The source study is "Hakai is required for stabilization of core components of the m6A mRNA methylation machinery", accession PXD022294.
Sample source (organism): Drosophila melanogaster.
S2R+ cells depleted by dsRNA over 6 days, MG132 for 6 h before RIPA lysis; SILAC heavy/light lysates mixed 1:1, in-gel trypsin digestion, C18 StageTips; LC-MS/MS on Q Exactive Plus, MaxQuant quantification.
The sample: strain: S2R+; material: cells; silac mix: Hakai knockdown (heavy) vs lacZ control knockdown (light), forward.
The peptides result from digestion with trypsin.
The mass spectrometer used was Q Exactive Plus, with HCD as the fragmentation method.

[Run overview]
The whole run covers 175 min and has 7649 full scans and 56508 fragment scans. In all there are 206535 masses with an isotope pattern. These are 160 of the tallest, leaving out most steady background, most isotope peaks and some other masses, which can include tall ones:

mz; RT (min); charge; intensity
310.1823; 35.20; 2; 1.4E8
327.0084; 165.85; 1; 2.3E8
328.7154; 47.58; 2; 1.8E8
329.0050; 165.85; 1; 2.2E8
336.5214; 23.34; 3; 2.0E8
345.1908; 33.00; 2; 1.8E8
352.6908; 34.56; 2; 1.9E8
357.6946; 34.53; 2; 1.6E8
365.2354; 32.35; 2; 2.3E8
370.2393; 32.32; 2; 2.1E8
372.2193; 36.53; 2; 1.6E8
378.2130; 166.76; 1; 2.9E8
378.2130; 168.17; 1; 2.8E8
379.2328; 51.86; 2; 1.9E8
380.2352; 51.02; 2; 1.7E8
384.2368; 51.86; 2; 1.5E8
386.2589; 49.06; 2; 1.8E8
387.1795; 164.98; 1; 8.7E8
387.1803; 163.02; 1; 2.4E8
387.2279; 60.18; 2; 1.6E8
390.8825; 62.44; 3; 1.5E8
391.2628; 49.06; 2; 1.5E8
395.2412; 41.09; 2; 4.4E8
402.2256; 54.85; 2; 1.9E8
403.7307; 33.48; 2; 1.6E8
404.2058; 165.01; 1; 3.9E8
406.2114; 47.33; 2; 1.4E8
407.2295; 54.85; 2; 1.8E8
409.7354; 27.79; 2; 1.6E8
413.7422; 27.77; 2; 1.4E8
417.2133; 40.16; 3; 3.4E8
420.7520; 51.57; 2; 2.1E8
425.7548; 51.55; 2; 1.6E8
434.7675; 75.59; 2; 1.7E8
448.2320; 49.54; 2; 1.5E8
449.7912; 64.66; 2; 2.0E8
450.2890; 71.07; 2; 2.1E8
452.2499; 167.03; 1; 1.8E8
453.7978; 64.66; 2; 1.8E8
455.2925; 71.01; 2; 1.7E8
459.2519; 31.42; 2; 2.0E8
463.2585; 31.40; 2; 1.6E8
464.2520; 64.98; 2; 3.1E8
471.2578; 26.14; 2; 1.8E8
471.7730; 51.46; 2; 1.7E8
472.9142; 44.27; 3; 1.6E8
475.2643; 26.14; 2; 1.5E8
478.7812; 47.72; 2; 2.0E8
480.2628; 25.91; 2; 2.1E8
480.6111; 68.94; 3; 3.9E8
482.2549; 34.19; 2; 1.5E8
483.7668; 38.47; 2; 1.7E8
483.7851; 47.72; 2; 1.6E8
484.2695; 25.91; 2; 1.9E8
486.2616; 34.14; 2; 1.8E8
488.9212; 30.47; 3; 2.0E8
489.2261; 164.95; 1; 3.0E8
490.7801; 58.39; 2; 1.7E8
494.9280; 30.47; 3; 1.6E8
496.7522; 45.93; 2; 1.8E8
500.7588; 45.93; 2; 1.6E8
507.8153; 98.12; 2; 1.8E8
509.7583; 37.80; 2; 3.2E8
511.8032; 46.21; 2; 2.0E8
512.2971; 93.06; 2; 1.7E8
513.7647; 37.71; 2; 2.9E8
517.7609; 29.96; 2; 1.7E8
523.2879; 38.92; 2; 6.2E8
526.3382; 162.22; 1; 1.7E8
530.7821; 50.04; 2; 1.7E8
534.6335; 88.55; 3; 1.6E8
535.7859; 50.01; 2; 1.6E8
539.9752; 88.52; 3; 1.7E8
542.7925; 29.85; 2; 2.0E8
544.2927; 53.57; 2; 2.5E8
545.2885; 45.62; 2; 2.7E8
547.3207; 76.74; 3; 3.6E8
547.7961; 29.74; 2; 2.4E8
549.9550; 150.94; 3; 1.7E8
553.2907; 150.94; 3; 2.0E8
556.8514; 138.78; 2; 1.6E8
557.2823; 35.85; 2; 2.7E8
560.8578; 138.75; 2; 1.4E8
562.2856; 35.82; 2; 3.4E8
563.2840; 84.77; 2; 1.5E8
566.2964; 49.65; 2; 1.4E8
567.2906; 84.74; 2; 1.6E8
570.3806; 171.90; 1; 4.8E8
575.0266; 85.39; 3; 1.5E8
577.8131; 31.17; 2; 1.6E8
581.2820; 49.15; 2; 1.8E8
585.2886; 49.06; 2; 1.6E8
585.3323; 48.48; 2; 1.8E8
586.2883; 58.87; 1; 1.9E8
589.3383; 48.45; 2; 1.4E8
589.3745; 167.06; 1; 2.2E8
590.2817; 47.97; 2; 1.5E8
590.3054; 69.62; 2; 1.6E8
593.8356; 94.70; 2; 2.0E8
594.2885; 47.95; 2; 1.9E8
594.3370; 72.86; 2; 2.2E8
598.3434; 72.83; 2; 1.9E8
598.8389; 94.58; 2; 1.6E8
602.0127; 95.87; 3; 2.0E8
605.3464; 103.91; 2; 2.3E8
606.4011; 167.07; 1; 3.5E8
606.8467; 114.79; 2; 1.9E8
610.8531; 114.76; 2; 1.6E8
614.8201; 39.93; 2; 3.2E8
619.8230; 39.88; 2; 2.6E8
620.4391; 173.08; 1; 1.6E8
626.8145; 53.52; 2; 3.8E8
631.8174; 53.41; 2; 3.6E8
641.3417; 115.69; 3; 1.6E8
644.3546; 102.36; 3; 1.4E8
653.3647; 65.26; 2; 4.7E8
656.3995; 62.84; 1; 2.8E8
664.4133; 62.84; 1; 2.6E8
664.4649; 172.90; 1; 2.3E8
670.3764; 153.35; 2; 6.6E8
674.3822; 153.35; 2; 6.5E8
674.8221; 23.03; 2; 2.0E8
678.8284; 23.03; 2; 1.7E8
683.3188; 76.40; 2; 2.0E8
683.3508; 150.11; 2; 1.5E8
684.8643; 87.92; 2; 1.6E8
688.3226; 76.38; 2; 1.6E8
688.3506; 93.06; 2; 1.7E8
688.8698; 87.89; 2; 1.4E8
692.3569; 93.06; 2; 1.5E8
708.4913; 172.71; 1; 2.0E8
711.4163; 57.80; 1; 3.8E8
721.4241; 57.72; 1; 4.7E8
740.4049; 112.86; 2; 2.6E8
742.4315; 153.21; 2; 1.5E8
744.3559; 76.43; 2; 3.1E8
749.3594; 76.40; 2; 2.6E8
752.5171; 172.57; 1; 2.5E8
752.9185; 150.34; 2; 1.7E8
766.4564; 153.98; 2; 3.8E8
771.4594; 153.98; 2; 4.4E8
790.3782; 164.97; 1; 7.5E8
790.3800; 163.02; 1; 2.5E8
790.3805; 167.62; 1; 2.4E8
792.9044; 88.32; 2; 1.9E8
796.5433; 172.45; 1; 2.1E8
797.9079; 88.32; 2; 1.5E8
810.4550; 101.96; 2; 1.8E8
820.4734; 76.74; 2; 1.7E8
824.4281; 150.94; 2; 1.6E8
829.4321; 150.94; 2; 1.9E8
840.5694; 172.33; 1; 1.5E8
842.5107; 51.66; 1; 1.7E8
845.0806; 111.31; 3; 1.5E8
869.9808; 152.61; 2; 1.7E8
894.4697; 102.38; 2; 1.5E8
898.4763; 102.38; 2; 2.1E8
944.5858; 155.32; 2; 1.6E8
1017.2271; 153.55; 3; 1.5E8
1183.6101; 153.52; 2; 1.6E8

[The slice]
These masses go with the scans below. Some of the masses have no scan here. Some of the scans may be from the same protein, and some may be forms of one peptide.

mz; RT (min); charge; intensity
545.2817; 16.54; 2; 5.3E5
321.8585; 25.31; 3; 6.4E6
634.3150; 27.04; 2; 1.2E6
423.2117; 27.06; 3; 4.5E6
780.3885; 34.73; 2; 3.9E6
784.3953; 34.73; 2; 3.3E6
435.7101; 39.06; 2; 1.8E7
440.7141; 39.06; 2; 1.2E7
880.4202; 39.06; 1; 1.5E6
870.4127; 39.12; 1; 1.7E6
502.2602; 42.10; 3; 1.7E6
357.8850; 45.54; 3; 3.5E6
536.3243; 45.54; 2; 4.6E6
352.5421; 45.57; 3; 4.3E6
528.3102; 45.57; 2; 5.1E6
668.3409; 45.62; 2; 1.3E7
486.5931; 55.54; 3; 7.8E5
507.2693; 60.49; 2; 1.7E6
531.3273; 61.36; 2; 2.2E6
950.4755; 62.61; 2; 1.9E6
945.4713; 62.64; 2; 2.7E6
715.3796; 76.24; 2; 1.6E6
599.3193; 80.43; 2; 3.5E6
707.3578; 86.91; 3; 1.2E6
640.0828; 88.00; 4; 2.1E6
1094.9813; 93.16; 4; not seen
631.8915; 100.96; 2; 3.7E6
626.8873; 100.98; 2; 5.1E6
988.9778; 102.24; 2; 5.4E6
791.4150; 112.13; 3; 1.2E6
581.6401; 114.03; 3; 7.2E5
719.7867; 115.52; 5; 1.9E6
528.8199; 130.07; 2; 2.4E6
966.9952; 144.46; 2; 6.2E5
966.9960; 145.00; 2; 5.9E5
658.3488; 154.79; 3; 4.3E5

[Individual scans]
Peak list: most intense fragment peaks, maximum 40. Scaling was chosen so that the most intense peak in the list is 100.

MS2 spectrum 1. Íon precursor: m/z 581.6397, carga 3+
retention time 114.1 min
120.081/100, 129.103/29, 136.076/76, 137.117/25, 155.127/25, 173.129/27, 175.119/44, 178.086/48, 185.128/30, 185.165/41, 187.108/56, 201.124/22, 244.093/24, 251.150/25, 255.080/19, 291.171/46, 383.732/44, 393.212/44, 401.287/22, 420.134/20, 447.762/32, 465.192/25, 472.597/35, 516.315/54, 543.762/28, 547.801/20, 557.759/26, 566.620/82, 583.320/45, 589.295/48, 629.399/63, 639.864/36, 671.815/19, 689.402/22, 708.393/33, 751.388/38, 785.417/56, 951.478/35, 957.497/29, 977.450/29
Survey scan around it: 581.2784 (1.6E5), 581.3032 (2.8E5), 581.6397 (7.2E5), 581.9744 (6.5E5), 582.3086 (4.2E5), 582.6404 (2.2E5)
Peaks accounted for: y1 = 175.119, y6^2 = 383.732, y3 = 401.287, y8^2 = 447.762, b3 = 465.192, y13^3 = 472.597, y4 = 516.315, y10^2 = 547.801, b10^2 = 557.759, y11^2 = 583.320, y5 = 629.399, y12^2 = 639.864, b12^2 = 671.815, y13^2 = 708.393, b9 = 977.450
ID: C[Nethylmaleimide]VHLAAEAGHIDILR
Match confidence: secure
Protein: NF-kappa-B inhibitor cactus (cact, Q03017)

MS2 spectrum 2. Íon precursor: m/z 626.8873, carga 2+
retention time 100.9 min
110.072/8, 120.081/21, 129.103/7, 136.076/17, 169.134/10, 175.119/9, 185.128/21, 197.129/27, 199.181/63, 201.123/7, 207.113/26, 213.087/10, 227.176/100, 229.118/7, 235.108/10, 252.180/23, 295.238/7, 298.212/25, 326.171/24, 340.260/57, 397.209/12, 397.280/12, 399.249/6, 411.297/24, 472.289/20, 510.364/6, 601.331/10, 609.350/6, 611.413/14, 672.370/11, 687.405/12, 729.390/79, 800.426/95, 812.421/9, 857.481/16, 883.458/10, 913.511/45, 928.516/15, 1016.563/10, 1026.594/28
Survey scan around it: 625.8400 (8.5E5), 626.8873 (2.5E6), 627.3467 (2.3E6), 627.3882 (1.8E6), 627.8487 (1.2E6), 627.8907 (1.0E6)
Peaks accounted for: y1 = 175.119, int(LA) = 185.128, a2 = 199.181, int(TV) = 201.123, b2 = 227.176, int(LLA) = 298.212, b3 = 340.260, int(LLLA) = 411.297, y4 = 472.289, y5 = 601.331, y6 = 672.370, y7 = 729.390, y8 = 800.426, y9 = 913.511, y10 = 1026.594
ID: ILLLAGAEPTVR
Match confidence: secure
Protein: NF-kappa-B inhibitor cactus (cact, Q03017)

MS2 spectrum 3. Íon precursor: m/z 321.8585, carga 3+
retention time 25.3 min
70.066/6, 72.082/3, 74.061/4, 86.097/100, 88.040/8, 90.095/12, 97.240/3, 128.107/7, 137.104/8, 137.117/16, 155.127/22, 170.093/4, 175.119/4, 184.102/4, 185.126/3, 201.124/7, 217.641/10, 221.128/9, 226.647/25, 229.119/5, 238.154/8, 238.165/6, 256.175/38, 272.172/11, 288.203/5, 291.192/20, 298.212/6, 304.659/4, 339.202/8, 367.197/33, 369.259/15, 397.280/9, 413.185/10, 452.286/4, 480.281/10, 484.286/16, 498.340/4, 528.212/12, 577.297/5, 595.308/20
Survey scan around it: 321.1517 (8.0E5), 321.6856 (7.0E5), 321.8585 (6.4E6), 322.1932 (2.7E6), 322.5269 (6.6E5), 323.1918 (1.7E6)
Peaks accounted for: imm(V) = 72.082, y1^2 = 74.061, imm(L/I) = 86.097, imm(D) = 88.040, int(ID-28) = 201.124, int(ID) = 229.119, b2-18 = 238.165, b2 = 256.175, b3 = 369.259, y4 = 480.281, b4 = 484.286, y5-18 = 577.297, y5 = 595.308
ID: RVIDYAVK
Match confidence: favoured
Protein: Electron transfer flavoprotein subunit beta (Etfb, Q8MR58), if the peptide is right

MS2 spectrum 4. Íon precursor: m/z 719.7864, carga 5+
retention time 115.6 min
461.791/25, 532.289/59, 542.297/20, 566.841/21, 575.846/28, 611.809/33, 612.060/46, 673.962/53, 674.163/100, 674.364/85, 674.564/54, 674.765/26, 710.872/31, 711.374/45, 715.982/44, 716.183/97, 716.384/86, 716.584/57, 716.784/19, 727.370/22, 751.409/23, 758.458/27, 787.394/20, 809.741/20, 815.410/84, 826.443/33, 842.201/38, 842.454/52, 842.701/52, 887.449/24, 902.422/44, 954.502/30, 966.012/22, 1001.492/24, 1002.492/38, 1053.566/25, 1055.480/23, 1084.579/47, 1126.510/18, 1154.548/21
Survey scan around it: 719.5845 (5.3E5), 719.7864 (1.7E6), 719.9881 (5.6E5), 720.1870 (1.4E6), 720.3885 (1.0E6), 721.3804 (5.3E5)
Peaks accounted for: b10-18^2 = 566.841, b10^2 = 575.846, y30^5 = 673.962, y30^5+i = 674.163, y30^5+2i = 674.364, y30^5+3i = 674.564, p-18^5 = 715.982, p-17^5 = 716.183, p-17^5+i = 716.384, p-17^5+2i = 716.584, p-17^5+3i = 716.784, y7 = 787.394, y22^3 = 815.410, y15^2 = 826.443, y8 = 902.422, y9 = 1001.492, y9+i = 1002.492
ID: EVPKLDNIKIPQVTM[Oxidation]GYSHTVLLVDTTHEATK at M+1
Match confidence: uncertain
Protein: CG9135 protein (Dmel\CG9135, Q9VMI5), if the peptide is right

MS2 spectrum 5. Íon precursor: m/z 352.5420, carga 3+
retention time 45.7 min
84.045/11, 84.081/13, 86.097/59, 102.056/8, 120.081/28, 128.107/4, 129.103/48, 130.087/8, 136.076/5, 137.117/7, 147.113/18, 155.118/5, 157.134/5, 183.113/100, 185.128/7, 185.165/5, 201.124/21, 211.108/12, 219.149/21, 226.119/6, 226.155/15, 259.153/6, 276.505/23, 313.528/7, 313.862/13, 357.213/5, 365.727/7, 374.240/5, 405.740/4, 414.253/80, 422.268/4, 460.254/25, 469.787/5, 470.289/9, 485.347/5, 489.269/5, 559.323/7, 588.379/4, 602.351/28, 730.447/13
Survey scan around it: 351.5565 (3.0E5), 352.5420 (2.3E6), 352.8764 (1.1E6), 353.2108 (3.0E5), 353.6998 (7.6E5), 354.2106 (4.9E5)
Peaks accounted for: imm(E-18) = 84.045, imm(K-17) = 84.081, imm(L/I) = 86.097, a1 = 102.056, y1-18 = 129.103, y1-17 = 130.087, y1 = 147.113, a2 = 201.124, b2-18 = 211.108, int(PK) = 226.155, y7^3 = 276.505, y3-17 = 357.213, y6^2 = 365.727, y3 = 374.240, y7-17^2 = 405.740, y7^2 = 414.253, y4 = 489.269, y5 = 602.351, y6 = 730.447
ID: EVPKLDNIK
Match confidence: secure
Protein: CG9135 protein (Dmel\CG9135, Q9VMI5)

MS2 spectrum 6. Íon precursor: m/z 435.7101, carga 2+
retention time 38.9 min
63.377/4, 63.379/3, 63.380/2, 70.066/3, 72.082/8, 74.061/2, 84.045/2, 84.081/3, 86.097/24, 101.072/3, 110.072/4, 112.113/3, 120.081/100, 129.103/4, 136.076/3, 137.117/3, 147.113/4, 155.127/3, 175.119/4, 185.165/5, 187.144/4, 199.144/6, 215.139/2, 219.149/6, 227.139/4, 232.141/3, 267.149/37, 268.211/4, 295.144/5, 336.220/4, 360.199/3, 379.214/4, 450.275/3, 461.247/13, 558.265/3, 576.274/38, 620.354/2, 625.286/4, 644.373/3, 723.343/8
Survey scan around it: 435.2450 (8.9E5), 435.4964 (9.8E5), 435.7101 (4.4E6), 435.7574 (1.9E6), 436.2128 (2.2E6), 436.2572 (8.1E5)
Peaks accounted for: imm(T) = 74.061, imm(Q-17) = 84.045, imm(Q) = 101.072, imm(F) = 120.081, y1 = 175.119, y2 = 232.141, a2 = 267.149, b2 = 295.144, y3 = 360.199, y4 = 461.247, y5-18 = 558.265, y5 = 576.274, y6 = 723.343
ID: FFDTQGR
Match confidence: secure
Protein: CG9135 protein (Dmel\CG9135, Q9VMI5)

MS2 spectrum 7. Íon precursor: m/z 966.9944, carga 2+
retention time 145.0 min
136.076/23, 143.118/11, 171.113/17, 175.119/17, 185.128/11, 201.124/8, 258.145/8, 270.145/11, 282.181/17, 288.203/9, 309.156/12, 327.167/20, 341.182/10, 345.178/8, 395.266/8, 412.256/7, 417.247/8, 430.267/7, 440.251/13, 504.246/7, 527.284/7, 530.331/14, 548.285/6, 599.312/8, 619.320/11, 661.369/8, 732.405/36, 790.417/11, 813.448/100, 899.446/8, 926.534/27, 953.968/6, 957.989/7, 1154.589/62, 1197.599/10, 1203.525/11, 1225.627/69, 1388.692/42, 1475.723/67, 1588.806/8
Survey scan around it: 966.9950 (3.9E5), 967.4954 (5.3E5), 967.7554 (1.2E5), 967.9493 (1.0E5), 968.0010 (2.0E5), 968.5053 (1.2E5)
Peaks accounted for: imm(Y) = 136.076, a2 = 143.118, b2 = 171.113, y1 = 175.119, int(SL) = 201.124, b3 = 258.145, int(LPA) = 282.181, y2 = 288.203, b4-18 = 327.167, b4 = 345.178, y3 = 417.247, b5-18 = 440.251, b6-18 = 527.284, y4 = 530.331, y7 = 813.448, y8 = 926.534, p-18^2 = 957.989, y9 = 1154.589, y10 = 1225.627, y11 = 1388.692, y12 = 1475.723, y13 = 1588.806
ID: AVSSLSYAC[Nethylmaleimide]LPADLEIR
Match confidence: secure
Protein: NF-kappa-B inhibitor cactus (cact, Q03017)

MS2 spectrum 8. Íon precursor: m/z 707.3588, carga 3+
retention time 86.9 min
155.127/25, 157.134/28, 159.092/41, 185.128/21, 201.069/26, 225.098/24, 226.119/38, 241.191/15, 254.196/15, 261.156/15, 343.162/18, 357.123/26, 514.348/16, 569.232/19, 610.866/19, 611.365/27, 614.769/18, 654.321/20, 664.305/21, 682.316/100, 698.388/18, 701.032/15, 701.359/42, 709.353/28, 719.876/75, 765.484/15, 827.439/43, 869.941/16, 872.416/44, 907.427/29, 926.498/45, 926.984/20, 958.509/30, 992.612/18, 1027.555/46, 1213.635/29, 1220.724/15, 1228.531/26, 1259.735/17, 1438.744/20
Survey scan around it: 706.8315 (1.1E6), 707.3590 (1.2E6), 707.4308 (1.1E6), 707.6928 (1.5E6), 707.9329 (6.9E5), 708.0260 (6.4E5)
Peaks accounted for: imm(W) = 159.092, b2 = 225.098, int(PQ) = 226.119, b6 = 569.232, y5 = 611.365, a7 = 654.321, b7-18 = 664.305, b7 = 682.316, p-18^3 = 701.359, y12^2 = 719.876, y7 = 827.439, b9 = 907.427, y8 = 926.498, y9 = 1027.555, y10 = 1213.635, y12 = 1438.744
ID: HSADTGIPQWTVESHLVSR
Match confidence: secure
Protein: NF-kappa-B inhibitor cactus (cact, Q03017)

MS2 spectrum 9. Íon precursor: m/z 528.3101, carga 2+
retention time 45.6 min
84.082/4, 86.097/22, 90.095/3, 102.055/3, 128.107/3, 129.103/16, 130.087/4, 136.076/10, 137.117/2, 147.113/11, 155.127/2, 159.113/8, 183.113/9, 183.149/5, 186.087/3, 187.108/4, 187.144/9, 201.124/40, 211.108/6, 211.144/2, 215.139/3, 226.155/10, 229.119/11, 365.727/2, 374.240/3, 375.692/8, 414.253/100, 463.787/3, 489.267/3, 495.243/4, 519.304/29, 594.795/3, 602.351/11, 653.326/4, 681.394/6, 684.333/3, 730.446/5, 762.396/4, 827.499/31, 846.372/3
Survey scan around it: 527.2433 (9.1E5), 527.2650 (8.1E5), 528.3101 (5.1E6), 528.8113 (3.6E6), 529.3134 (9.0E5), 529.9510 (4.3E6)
The same neutral mass as scan 5, in a different charge state and at about the same time. The peaks in common include scan 5's y1, y3, y4, y5, y6, y6^2 and y7^2.
Peaks accounted for: imm(K-17) = 84.082, imm(L/I) = 86.097, a1 = 102.055, y1-18 = 129.103, y1-17 = 130.087, y1 = 147.113, a2 = 201.124, b2-18 = 211.108, int(PK) = 226.155, b2 = 229.119, y6^2 = 365.727, y3 = 374.240, y7^2 = 414.253, y8^2 = 463.787, y4 = 489.267, p-18^2 = 519.304, y5 = 602.351, int(PKLDNI) = 681.394, y6 = 730.446, y7 = 827.499
ID: EVPKLDNIK
Match confidence: secure
Protein: CG9135 protein (Dmel\CG9135, Q9VMI5)

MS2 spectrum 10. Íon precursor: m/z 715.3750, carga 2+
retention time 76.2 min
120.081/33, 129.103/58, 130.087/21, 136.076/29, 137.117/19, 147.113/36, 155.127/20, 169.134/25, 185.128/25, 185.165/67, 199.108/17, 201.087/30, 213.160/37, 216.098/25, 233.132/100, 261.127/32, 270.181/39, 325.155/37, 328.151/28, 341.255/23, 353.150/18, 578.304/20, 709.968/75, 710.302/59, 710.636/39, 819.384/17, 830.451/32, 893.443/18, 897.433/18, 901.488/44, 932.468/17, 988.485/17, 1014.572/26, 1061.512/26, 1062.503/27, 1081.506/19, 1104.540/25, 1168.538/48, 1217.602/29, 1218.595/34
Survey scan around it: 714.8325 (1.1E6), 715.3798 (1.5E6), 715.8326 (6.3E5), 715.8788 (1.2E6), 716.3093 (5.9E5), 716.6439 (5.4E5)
Peaks accounted for: imm(Y) = 136.076, y1-18 = 137.117, y1 = 155.127, b2 = 201.087, y7 = 830.451, y8 = 901.488, y9 = 1014.572
ID: AESQLAYELQAAK[Label:13C(6)15N(2)]
Match confidence: favoured
Protein: Flotillin-2 (Flo2, O61492), if the peptide is right

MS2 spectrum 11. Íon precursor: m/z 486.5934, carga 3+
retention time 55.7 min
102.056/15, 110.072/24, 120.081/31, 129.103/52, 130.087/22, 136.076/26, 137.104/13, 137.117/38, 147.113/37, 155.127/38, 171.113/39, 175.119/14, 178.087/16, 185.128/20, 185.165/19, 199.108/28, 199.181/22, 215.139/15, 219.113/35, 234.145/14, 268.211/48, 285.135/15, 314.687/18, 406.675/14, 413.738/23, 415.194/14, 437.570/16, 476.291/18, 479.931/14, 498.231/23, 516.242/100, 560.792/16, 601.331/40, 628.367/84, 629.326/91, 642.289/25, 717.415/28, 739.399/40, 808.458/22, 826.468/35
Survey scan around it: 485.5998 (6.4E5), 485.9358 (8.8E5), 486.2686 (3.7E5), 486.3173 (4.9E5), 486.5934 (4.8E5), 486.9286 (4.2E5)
Peaks accounted for: imm(E) = 102.056, imm(H) = 110.072, imm(F) = 120.081, y1-18 = 129.103, y1-17 = 130.087, y1 = 147.113, b2 = 285.135, y5-18^2 = 314.687, y11^3 = 437.570, y5-18 = 628.367, b5 = 642.289, y6 = 717.415
ID: FHEDIVAEKLEK
Match confidence: favoured
Protein: histone acetyltransferase (enok, Q9W1A9), if the peptide is right

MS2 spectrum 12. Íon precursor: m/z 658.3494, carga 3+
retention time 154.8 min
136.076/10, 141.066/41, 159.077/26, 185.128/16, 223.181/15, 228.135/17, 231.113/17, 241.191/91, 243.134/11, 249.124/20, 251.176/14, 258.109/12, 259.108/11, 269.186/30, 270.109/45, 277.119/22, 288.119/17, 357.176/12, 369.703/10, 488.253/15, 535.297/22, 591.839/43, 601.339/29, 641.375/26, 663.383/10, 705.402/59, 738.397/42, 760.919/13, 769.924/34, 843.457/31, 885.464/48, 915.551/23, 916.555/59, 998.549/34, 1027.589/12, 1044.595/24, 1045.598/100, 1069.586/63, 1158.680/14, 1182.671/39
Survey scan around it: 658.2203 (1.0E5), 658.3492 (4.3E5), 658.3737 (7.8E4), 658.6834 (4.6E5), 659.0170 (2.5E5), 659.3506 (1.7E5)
Peaks accounted for: b2-18 = 141.066, b2 = 159.077, y1 = 185.128, int(GAV) = 228.135, int(EF-28) = 249.124, int(EGA) = 258.109, int(EF-18) = 259.108, b3-18 = 270.109, int(EF) = 277.119, b3 = 288.119, int(EGAV) = 357.176, y6^2 = 369.703, y4 = 488.253, y9^2 = 535.297, y10^2 = 591.839, y5 = 601.339, y11^2 = 641.375, y13^2 = 705.402, y6 = 738.397, y14-18^2 = 760.919, y14^2 = 769.924, y15^2 = 843.457, y7 = 885.464, y8 = 998.549, y9 = 1069.586, y10 = 1182.671
ID: GTEFEGAVIALFHLMATR[Label:13C(6)15N(4)]
Match confidence: secure
Protein: DSec61alpha (Sec61alpha, Q8STG9)

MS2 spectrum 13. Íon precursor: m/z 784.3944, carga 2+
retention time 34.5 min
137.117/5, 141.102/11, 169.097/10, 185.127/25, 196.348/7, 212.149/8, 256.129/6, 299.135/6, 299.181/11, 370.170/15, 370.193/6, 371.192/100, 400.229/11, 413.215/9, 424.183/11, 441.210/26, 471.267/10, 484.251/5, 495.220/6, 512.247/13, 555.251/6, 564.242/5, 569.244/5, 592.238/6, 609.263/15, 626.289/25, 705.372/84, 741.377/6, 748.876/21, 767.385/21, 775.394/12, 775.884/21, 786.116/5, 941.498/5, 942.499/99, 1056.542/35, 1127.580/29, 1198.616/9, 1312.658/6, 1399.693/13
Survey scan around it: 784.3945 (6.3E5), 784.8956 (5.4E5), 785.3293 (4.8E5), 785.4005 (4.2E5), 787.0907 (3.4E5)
Peaks accounted for: y1-18 = 137.117, a2 = 141.102, b2 = 169.097, int(LA) = 185.127, y2 = 212.149, b3 = 256.129, int(PSN) = 299.135, y3 = 299.181, b4 = 370.170, y4 = 400.229, a5 = 413.215, b5-17 = 424.183, b5 = 441.210, y5 = 471.267, a6 = 484.251, b6-17 = 495.220, b6 = 512.247, int(PSNAAN) = 555.251, b7-17 = 609.263, b7 = 626.289, y16^2 = 748.876, p-18^2 = 775.394, p-17^2 = 775.884, y10 = 942.499, y11 = 1056.542, y12 = 1127.580, y13 = 1198.616, y14 = 1312.658, y15 = 1399.693
ID: APSNAANPSSSLATSGK[Label:13C(6)15N(2)]
Match confidence: secure
Protein: NF-kappa-B inhibitor cactus (cact, Q03017)

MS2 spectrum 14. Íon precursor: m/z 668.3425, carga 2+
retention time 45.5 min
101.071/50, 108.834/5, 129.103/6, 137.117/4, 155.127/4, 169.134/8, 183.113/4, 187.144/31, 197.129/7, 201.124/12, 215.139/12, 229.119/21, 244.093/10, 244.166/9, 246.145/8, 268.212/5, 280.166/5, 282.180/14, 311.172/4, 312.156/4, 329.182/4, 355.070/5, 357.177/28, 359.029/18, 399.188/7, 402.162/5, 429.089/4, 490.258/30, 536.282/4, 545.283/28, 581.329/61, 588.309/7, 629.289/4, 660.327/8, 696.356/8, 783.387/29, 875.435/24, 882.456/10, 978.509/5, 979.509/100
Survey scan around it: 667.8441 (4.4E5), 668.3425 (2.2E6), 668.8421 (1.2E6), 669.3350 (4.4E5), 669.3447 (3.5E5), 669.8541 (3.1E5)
Peaks accounted for: no assignments
ID: no peptide assigned

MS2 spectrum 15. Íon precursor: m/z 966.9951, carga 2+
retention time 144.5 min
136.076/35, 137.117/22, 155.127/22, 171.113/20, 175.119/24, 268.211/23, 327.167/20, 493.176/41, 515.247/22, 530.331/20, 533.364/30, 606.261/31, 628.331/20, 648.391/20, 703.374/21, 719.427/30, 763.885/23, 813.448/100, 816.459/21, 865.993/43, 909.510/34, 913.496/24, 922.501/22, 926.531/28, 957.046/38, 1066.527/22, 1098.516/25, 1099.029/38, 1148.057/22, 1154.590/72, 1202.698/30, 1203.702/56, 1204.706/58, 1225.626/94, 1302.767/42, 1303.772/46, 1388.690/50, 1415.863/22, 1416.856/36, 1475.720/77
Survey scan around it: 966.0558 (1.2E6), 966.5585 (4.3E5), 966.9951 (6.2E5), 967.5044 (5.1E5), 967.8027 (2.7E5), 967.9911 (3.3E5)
Same precursor as scan 7 and at about the same time. Recurring here: scan 7's y1, y4, y7, y8, y9, y10, y11 and y12.
Peaks accounted for: imm(Y) = 136.076, b2 = 171.113, y1 = 175.119, b4-18 = 327.167, y4 = 530.331, y5-17 = 628.331, y7 = 813.448, y8-17 = 909.510, y8 = 926.531, y9 = 1154.590, y10 = 1225.626, y11 = 1388.690, y12 = 1475.720
ID: AVSSLSYAC[Nethylmaleimide]LPADLEIR
Match confidence: secure
Protein: NF-kappa-B inhibitor cactus (cact, Q03017)

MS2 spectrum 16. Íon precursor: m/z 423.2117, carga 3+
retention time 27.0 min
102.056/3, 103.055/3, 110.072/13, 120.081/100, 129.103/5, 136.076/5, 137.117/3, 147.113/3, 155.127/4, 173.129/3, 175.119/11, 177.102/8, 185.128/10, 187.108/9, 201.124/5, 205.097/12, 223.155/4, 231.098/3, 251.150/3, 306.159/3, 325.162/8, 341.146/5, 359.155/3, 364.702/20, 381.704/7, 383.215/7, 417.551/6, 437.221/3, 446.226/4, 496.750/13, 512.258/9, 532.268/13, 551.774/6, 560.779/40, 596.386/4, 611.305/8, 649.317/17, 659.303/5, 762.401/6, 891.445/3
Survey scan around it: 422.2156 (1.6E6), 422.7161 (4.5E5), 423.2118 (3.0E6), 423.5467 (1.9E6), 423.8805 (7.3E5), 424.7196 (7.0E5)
Peaks accounted for: imm(E) = 102.056, imm(H) = 110.072, imm(F) = 120.081, y1 = 175.119, a2 = 177.102, b2 = 205.097, int(IH-28) = 223.155, int(TE) = 231.098, int(IH) = 251.150, y5^2 = 325.162, int(GATE) = 359.155, y6^2 = 381.704, y3 = 383.215, y7-18^2 = 437.221, y7^2 = 446.226, y8^2 = 496.750, y4 = 512.258, y9^2 = 532.268, y10-18^2 = 551.774, y10^2 = 560.779, y5 = 649.317, y6 = 762.401, y7 = 891.445
ID: FGATEIHEAHR
Match confidence: secure
Protein: NF-kappa-B inhibitor cactus (cact, Q03017)

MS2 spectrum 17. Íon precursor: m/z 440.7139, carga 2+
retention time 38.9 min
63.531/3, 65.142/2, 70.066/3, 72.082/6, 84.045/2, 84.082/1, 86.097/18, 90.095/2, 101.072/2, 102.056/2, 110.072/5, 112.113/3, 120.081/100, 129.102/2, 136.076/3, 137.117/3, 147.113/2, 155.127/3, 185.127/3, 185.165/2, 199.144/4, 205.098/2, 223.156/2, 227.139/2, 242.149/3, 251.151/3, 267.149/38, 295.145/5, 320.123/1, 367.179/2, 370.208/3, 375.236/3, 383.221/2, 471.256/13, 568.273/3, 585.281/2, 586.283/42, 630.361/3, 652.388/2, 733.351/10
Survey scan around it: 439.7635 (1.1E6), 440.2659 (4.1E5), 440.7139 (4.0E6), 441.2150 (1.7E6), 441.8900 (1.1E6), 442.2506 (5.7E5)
Relative to scan 6, this peptide measures about 10.01 Da heavier. The peaks in common include scan 6's b2. Moved by the same mass: that scan's y1 to 185.127, y2 to 242.149, y3 to 370.208, y4 to 471.256, y5 to 586.283.
Peaks accounted for: imm(Q-17) = 84.045, imm(Q) = 101.072, imm(F) = 120.081, y1 = 185.127, y2 = 242.149, a2 = 267.149, b2 = 295.145, y6^2 = 367.179, y3 = 370.208, y4 = 471.256, y5-18 = 568.273, y5 = 586.283, y6 = 733.351
ID: FFDTQGR[Label:13C(6)15N(4)]
Match confidence: secure
Protein: CG9135 protein (Dmel\CG9135, Q9VMI5)

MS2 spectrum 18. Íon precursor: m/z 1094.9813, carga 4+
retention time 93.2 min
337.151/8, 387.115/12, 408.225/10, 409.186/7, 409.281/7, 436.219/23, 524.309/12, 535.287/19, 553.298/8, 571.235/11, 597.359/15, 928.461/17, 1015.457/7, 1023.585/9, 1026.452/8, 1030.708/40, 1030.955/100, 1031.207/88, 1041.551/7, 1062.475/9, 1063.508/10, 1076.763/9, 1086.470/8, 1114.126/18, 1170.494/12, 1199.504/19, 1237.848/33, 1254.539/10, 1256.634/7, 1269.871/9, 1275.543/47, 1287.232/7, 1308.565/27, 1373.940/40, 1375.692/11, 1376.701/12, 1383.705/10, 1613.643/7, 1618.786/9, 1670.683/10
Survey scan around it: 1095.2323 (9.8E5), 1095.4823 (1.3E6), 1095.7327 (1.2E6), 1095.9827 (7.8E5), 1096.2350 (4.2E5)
Peaks accounted for: b3-18 = 337.151, y3 = 409.186, int(PVVL) = 409.281, b4-18 = 436.219, int(PVVLD) = 524.309, b5-18 = 535.287, b5 = 553.298, y36^4 = 1030.708, y36^4+i = 1030.955, y36^4+2i = 1031.207, y31^3 = 1199.504, y32^3 = 1237.848, y33^3 = 1275.543, y34^3 = 1308.565, y36^3 = 1373.940, y27^2 = 1613.643
ID: EQPVVLDSGIIDEEEDQEEQEKEEEHQDTTTATADSM[Oxidation]R
Match confidence: uncertain
Protein: NF-kappa-B inhibitor cactus (cact, Q03017), if the peptide is right

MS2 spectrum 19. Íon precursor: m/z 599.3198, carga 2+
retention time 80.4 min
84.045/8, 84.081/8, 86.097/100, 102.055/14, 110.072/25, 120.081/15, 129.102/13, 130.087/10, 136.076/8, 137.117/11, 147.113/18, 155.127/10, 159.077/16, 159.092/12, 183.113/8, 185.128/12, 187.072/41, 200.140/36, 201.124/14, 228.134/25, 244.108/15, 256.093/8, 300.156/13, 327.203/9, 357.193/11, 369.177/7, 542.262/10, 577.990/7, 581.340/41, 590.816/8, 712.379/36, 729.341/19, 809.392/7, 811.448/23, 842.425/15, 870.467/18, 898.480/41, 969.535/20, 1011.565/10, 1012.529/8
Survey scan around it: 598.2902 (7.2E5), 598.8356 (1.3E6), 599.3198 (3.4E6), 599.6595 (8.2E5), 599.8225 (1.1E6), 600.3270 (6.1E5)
Peaks accounted for: no assignments
ID: none found

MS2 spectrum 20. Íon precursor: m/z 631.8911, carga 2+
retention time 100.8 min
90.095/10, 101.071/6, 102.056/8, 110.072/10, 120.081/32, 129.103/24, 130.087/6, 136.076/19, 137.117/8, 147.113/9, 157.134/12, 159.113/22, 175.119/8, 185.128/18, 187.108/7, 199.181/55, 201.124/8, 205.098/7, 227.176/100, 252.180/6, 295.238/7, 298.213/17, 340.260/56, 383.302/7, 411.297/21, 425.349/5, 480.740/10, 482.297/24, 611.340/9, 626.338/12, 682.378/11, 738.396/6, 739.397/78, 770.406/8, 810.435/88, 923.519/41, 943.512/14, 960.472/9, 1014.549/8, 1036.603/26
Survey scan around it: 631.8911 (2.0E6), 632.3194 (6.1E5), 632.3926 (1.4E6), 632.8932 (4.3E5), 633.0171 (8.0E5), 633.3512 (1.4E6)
Relative to scan 2, this peptide measures about 10.01 Da heavier. Shared peaks include scan 2's b2 and b3. Moved by the same mass: scan 2's y1 to 185.128, y4 to 482.297, y5 to 611.340, y6 to 682.378, y7 to 739.397.
Peaks accounted for: imm(E) = 102.056, y1 = 185.128, a2 = 199.181, int(TV) = 201.124, b2 = 227.176, int(LLA) = 298.213, b3 = 340.260, int(LLLA) = 411.297, y4 = 482.297, y5 = 611.340, y6 = 682.378, y7 = 739.397, y8 = 810.435, y9 = 923.519, y10 = 1036.603
ID: ILLLAGAEPTVR[Label:13C(6)15N(4)]
Match confidence: secure
Protein: NF-kappa-B inhibitor cactus (cact, Q03017)

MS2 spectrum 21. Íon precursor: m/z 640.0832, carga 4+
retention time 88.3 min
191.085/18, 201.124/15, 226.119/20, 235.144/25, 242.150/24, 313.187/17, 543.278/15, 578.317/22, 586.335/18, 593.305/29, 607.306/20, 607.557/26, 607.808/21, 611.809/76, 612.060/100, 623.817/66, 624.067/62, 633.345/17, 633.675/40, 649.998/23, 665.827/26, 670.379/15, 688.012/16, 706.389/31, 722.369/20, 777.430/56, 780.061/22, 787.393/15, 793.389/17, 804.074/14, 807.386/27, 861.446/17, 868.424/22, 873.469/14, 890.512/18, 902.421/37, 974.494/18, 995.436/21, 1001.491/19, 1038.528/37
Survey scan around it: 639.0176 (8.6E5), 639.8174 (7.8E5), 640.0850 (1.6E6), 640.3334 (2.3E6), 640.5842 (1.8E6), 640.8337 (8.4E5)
Peaks accounted for: y22^4 = 611.809, y22^4+i = 612.060, b12^2 = 665.827, b13^2 = 722.369, y7 = 787.393, y8 = 902.421, y9 = 1001.491
ID: IPQVTM[Oxidation]GYSHTVLLVDTTHEATK
Match confidence: uncertain
Protein: CG9135 protein (Dmel\CG9135, Q9VMI5), if the peptide is right

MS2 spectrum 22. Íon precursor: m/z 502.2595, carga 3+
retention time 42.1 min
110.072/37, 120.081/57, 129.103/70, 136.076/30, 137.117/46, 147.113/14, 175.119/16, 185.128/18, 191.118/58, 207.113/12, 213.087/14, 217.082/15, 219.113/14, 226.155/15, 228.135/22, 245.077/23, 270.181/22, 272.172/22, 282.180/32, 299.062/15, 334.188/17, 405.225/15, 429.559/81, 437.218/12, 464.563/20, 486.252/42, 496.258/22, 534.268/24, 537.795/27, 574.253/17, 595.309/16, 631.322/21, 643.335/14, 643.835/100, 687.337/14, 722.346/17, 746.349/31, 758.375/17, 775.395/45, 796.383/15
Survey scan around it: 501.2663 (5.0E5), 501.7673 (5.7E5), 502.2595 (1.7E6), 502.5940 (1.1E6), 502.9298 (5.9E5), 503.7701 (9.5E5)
Peaks accounted for: imm(H) = 110.072, y1 = 175.119, y2 = 272.172, b3 = 334.188, b4 = 405.225, y8^2 = 486.252, p-18^3 = 496.258, b5 = 534.268, b6 = 631.322, y6 = 746.349
ID: [Delta:H(2)C(2)]-LGHAEPKDEMVPR
Match confidence: favoured
Protein: CG9135 protein (Dmel\CG9135, Q9VMI5), if the peptide is right

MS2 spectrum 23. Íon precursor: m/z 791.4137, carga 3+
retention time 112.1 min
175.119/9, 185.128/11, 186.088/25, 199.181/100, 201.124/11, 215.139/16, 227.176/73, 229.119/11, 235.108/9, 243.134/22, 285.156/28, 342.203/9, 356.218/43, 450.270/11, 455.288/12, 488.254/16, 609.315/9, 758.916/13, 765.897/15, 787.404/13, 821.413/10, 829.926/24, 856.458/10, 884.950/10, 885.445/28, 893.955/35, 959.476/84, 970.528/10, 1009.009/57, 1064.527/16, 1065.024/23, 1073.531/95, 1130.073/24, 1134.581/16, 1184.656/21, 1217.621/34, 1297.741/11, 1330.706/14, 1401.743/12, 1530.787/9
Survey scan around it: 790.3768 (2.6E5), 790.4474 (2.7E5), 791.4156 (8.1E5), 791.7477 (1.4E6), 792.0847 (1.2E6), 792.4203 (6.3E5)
Peaks accounted for: no assignments
ID: none found

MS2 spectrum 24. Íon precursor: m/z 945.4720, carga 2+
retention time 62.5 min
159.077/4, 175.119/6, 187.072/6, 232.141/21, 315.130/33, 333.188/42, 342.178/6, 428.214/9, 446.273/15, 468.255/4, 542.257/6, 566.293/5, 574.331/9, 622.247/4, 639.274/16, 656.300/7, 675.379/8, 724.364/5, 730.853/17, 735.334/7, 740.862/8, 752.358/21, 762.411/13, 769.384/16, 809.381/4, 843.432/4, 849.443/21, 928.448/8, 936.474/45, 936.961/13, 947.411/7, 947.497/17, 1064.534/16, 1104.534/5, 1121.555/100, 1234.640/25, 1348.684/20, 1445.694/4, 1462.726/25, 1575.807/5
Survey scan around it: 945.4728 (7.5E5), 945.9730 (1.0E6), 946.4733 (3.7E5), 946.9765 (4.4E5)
Peaks accounted for: a2 = 159.077, y1 = 175.119, b2 = 187.072, y2 = 232.141, b3 = 315.130, y3 = 333.188, int(LNN) = 342.178, b4 = 428.214, y4 = 446.273, b5 = 542.257, y5 = 574.331, b6-17 = 639.274, b6 = 656.300, y6 = 675.379, b7-17 = 752.358, y7 = 762.411, b7 = 769.384, b8-17 = 809.381, y16-18^2 = 843.432, y8 = 849.443, y9 = 936.474, p-17^2 = 936.961, y10 = 1064.534, y11-17 = 1104.534, y11 = 1121.555, y12 = 1234.640, y13 = 1348.684, y14-17 = 1445.694, y14 = 1462.726, y15 = 1575.807
ID: GEQLNNLGQSSSTQITGR
Match confidence: secure
Protein: NF-kappa-B inhibitor cactus (cact, Q03017)

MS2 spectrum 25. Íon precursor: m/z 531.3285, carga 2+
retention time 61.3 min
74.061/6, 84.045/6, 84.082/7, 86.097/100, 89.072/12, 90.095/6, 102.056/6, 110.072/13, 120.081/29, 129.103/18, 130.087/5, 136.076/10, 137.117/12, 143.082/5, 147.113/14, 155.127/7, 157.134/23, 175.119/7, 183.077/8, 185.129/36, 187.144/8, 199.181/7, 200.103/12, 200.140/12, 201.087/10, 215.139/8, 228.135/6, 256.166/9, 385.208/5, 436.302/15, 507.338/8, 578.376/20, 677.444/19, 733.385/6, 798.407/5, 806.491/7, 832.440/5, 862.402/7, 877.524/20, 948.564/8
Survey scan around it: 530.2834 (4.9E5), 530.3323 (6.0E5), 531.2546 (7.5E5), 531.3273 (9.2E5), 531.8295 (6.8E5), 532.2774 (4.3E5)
Peaks accounted for: imm(E-18) = 84.045, imm(L/I) = 86.097, imm(E) = 102.056, y1-18 = 137.117, int(AA) = 143.082, y1 = 155.127, a2 = 157.134, int(AE-18) = 183.077, b2 = 185.129, int(AE) = 201.087, b3 = 256.166, b4 = 385.208, y4 = 436.302, y5 = 507.338, y6 = 578.376, y7 = 677.444, y8 = 806.491, y9 = 877.524, y10 = 948.564
ID: IAAEVAAPLAK[Label:13C(6)15N(2)]
Match confidence: secure
Protein: Flotillin-2 (Flo2, O61492)

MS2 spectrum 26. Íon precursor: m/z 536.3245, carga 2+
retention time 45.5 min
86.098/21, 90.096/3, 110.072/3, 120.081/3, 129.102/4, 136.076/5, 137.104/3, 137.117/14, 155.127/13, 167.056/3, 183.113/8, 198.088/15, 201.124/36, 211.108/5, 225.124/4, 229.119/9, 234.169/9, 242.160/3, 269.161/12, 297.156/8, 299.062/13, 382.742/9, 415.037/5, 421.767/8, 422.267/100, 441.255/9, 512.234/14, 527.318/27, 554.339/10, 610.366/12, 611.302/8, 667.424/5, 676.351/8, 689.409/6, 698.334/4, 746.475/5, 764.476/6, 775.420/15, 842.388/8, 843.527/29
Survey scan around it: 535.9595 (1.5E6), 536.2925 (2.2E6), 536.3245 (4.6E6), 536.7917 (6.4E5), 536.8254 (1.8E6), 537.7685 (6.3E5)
Relative to scan 9, the neutral mass is about 16.03 Da heavier. The peaks in common include that scan's b2. Shifted by that mass, divided by the ion's charge: scan 9's y6 to 746.475, y7 to 843.527, y7^2 to 422.267.
Peaks accounted for: imm(L/I) = 86.098, y1-18 = 137.117, y1 = 155.127, a2 = 201.124, b2-18 = 211.108, b2 = 229.119, int(PK[Label:13C(6)15N(2)]) = 234.169, y7^2 = 422.267, p-18^2 = 527.318, y5 = 610.366, int(PK[Label:13C(6)15N(2)]LDNI) = 689.409, y6 = 746.475, y7 = 843.527
ID: EVPK[Label:13C(6)15N(2)]LDNIK[Label:13C(6)15N(2)]
Match confidence: secure
Protein: CG9135 protein (Dmel\CG9135, Q9VMI5)

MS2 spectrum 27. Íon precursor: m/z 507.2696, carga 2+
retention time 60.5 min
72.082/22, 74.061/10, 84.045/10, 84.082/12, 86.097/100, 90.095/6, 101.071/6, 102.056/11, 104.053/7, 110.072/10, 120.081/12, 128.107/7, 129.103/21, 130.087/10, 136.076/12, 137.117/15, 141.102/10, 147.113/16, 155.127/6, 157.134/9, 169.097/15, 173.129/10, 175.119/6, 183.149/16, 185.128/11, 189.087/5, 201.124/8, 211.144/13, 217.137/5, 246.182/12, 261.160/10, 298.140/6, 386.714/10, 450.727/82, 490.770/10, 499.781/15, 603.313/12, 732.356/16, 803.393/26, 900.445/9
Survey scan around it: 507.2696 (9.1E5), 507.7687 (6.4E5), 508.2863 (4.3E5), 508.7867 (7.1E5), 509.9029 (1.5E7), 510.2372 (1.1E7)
Peaks accounted for: imm(E-18) = 84.045, imm(L/I) = 86.097, imm(E) = 102.056, imm(F) = 120.081, int(PA-28) = 141.102, int(PA) = 169.097, a2 = 183.149, y1 = 185.128, b2 = 211.144, int(PAE) = 298.140, y8^2 = 450.727, y5 = 603.313, y6 = 732.356, y7 = 803.393, y8 = 900.445
ID: LPAEAEAFR[Label:13C(6)15N(4)]
Match confidence: secure
Protein: Flotillin-2 (Flo2, O61492)

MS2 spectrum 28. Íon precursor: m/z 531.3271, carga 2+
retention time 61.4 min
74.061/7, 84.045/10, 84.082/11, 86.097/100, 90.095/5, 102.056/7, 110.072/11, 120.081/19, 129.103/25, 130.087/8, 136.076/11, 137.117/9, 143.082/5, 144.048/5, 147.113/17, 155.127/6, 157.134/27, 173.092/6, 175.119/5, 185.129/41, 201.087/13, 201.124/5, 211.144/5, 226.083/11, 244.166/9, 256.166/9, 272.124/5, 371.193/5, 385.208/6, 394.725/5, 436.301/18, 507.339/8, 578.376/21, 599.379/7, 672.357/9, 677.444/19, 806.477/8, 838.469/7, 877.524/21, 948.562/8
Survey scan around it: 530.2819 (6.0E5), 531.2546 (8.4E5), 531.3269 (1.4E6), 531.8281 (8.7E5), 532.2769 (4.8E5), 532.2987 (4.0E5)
Same precursor as scan 25 and at about the same time. Recurring here: that scan's b4, y1, y4, y5, y6, y7, y9 and y10.
Peaks accounted for: imm(E-18) = 84.045, imm(L/I) = 86.097, imm(E) = 102.056, y1-18 = 137.117, int(AA) = 143.082, y1 = 155.127, a2 = 157.134, int(AE-28) = 173.092, b2 = 185.129, int(AE) = 201.087, int(PL) = 211.144, b3 = 256.166, int(AAE) = 272.124, int(AAEV) = 371.193, b4 = 385.208, y4 = 436.301, y5 = 507.339, y6 = 578.376, y7 = 677.444, y9 = 877.524, y10 = 948.562
ID: IAAEVAAPLAK[Label:13C(6)15N(2)]
Match confidence: secure
Protein: Flotillin-2 (Flo2, O61492)

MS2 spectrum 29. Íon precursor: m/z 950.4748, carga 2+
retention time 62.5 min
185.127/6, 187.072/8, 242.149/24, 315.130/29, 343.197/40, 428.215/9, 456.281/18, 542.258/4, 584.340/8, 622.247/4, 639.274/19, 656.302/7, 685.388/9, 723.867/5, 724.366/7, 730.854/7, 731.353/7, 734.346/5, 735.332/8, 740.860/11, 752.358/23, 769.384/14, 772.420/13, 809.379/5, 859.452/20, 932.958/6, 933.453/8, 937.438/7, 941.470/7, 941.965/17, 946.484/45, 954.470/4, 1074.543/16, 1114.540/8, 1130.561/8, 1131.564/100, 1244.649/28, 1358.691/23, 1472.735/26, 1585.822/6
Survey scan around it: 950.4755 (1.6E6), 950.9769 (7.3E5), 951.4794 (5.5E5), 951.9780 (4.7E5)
Relative to scan 24, this peptide measures about 10.01 Da heavier. Shared peaks include that scan's b2, b3, b4, b5, b6 and b7. Moved by the same mass: scan 24's y1 to 185.127, y2 to 242.149, y3 to 343.197, y4 to 456.281, y5 to 584.340.
Peaks accounted for: y1 = 185.127, b2 = 187.072, y2 = 242.149, b3 = 315.130, y3 = 343.197, b4 = 428.215, y4 = 456.281, b5 = 542.258, y5 = 584.340, b6-17 = 639.274, b6 = 656.302, y6 = 685.388, b7-17 = 752.358, b7 = 769.384, y7 = 772.420, b8-17 = 809.379, y8 = 859.452, b9-17 = 937.438, p-18^2 = 941.470, p-17^2 = 941.965, y9 = 946.484, b9 = 954.470, y10 = 1074.543, y11-17 = 1114.540, y11 = 1131.564, y12 = 1244.649, y13 = 1358.691, y14 = 1472.735, y15 = 1585.822
ID: GEQLNNLGQSSSTQITGR[Label:13C(6)15N(4)]
Match confidence: secure
Protein: NF-kappa-B inhibitor cactus (cact, Q03017)

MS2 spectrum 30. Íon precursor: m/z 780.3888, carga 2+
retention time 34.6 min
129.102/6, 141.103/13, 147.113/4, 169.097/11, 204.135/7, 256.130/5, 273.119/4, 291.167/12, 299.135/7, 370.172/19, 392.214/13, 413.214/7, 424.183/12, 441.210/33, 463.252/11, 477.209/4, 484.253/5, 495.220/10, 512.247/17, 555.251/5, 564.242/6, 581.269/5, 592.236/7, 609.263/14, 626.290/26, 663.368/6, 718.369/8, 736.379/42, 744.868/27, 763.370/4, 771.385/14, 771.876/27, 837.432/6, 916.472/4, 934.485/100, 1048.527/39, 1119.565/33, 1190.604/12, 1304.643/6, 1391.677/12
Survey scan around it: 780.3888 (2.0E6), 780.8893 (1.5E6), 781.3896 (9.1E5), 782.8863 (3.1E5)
Relative to scan 13, this peptide measures about 8.01 Da lighter. The peaks in common include that scan's b2, b3, b4, b5, b6 and b7. Moved by the same mass: scan 13's y2 to 204.135, y3 to 291.167, y4 to 392.214, y5 to 463.252, y10 to 934.485.
Peaks accounted for: y1-18 = 129.102, a2 = 141.103, y1 = 147.113, b2 = 169.097, y2 = 204.135, b3 = 256.130, int(SNA) = 273.119, y3 = 291.167, int(PSN) = 299.135, b4 = 370.172, y4 = 392.214, a5 = 413.214, b5-17 = 424.183, b5 = 441.210, y5 = 463.252, a6 = 484.253, b6-17 = 495.220, b6 = 512.247, int(PSNAAN) = 555.251, b7-17 = 609.263, b7 = 626.290, y7 = 663.368, y16^2 = 744.868, p-18^2 = 771.385, p-17^2 = 771.876, y9 = 837.432, y10-18 = 916.472, y10 = 934.485, y11 = 1048.527, y12 = 1119.565, y13 = 1190.604, y14 = 1304.643, y15 = 1391.677
ID: APSNAANPSSSLATSGK
Match confidence: secure
Protein: NF-kappa-B inhibitor cactus (cact, Q03017)

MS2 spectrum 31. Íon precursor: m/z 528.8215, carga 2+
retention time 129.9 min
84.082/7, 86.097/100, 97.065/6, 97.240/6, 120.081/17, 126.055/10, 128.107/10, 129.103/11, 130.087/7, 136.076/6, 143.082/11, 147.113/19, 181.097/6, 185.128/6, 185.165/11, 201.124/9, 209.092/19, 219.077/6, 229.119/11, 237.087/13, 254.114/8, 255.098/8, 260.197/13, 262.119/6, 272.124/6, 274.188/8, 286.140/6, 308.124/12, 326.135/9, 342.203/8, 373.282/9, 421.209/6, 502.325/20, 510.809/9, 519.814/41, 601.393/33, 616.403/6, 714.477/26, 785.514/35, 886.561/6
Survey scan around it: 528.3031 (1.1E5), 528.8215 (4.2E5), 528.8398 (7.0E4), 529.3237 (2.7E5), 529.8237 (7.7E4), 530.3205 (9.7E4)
Peaks accounted for: no assignments
ID: no peptide assigned

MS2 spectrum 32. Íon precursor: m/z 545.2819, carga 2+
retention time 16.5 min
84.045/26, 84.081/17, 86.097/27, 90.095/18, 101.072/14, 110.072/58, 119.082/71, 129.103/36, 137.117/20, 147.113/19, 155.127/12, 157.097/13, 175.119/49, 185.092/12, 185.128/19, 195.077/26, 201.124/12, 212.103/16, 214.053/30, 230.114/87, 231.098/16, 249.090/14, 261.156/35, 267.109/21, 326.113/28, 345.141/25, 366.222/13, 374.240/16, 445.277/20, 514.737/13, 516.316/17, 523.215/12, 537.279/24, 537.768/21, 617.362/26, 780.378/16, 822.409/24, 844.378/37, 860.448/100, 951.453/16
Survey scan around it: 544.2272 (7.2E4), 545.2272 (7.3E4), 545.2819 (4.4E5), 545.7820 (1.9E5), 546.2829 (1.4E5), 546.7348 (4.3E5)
Peaks accounted for: imm(Q-17) = 84.045, imm(K-17) = 84.081, imm(L/I) = 86.097, imm(Q) = 101.072, y1-18 = 129.103, y1 = 147.113, b2-18 = 212.103, b2 = 230.114, y2 = 261.156, b3 = 345.141, y3 = 374.240, y4 = 445.277, y5 = 516.316, y6 = 617.362, y8 = 860.448
ID: TQDQTAAINK
Match confidence: secure
Protein: NF-kappa-B inhibitor cactus (cact, Q03017)

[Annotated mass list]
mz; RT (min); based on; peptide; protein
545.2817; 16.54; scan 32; TQDQTAAINK; cact
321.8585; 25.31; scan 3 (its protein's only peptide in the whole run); RVIDYAVK (uncertain); Etfb, if the peptide is right (rests on one peptide)
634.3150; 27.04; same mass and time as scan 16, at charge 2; FGATEIHEAHR; cact
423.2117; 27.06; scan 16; FGATEIHEAHR; cact
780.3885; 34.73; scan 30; APSNAANPSSSLATSGK; cact
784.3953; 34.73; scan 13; APSNAANPSSSLATSGK[Label:13C(6)15N(2)]; cact
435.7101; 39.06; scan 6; FFDTQGR; CG9135 protein (Q9VMI5)
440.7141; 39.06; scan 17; FFDTQGR[Label:13C(6)15N(4)]; CG9135 protein (Q9VMI5)
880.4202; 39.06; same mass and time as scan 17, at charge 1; FFDTQGR[Label:13C(6)15N(4)]; CG9135 protein (Q9VMI5)
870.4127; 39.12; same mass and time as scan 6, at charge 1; FFDTQGR; CG9135 protein (Q9VMI5)
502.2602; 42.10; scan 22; [Delta:H(2)C(2)]-LGHAEPKDEMVPR (uncertain); CG9135 protein (Q9VMI5), if the peptide is right
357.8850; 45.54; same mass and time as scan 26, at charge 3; EVPK[Label:13C(6)15N(2)]LDNIK[Label:13C(6)15N(2)]; CG9135 protein (Q9VMI5)
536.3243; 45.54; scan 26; EVPK[Label:13C(6)15N(2)]LDNIK[Label:13C(6)15N(2)]; CG9135 protein (Q9VMI5)
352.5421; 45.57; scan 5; EVPKLDNIK; CG9135 protein (Q9VMI5)
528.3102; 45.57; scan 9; EVPKLDNIK; CG9135 protein (Q9VMI5)
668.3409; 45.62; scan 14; unlabelled; -
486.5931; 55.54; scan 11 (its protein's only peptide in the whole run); FHEDIVAEKLEK (uncertain); enok, if the peptide is right (rests on one peptide)
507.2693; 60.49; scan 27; LPAEAEAFR[Label:13C(6)15N(4)]; Flo2
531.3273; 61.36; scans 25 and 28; IAAEVAAPLAK[Label:13C(6)15N(2)]; Flo2
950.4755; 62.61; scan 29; GEQLNNLGQSSSTQITGR[Label:13C(6)15N(4)]; cact
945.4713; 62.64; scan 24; GEQLNNLGQSSSTQITGR; cact
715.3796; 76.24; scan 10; AESQLAYELQAAK[Label:13C(6)15N(2)] (uncertain); Flo2, if the peptide is right
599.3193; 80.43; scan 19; unlabelled; -
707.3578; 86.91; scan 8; HSADTGIPQWTVESHLVSR; cact
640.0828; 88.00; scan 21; IPQVTM[Oxidation]GYSHTVLLVDTTHEATK (uncertain); CG9135 protein (Q9VMI5), if the peptide is right
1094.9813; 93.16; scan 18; EQPVVLDSGIIDEEEDQEEQEKEEEHQDTTTATADSM[Oxidation]R (uncertain); cact, if the peptide is right
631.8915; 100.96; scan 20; ILLLAGAEPTVR[Label:13C(6)15N(4)]; cact
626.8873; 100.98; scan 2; ILLLAGAEPTVR; cact
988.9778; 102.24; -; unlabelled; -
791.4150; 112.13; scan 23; unlabelled; -
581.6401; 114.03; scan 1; C[Nethylmaleimide]VHLAAEAGHIDILR; cact
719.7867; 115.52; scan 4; EVPKLDNIKIPQVTM[Oxidation]GYSHTVLLVDTTHEATK at M+1 (uncertain); CG9135 protein (Q9VMI5), if the peptide is right
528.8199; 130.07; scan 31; unlabelled; -
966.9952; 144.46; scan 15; AVSSLSYAC[Nethylmaleimide]LPADLEIR; cact
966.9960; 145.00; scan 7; AVSSLSYAC[Nethylmaleimide]LPADLEIR; cact
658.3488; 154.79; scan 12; GTEFEGAVIALFHLMATR[Label:13C(6)15N(4)]; Sec61alpha

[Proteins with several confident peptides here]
- Scans 1, 2, 7, 8, 13, 15, 16, 20, 24, 29, 30 and 32: 8 peptides of NF-kappa-B inhibitor cactus (cact, Q03017). These scans cover residues 31-47, 52-61, 149-185, 284-295, 322-332, 342-358 and 365-379 of its 500 residues. Scan 18 may belong here too.
- Scans 5, 6, 9, 17 and 26: 2 peptides of CG9135 protein (Dmel\CG9135, Q9VMI5). These scans cover residues 345-351 and 443-451 of its 487 residues. Scans 4, 21 and 22 may belong here too.
- Scans 25, 27 and 28: 2 peptides of Flotillin-2 (Flo2, O61492). These scans cover residues 301-309 and 380-390 of its 438 residues. Scan 10 may belong here too.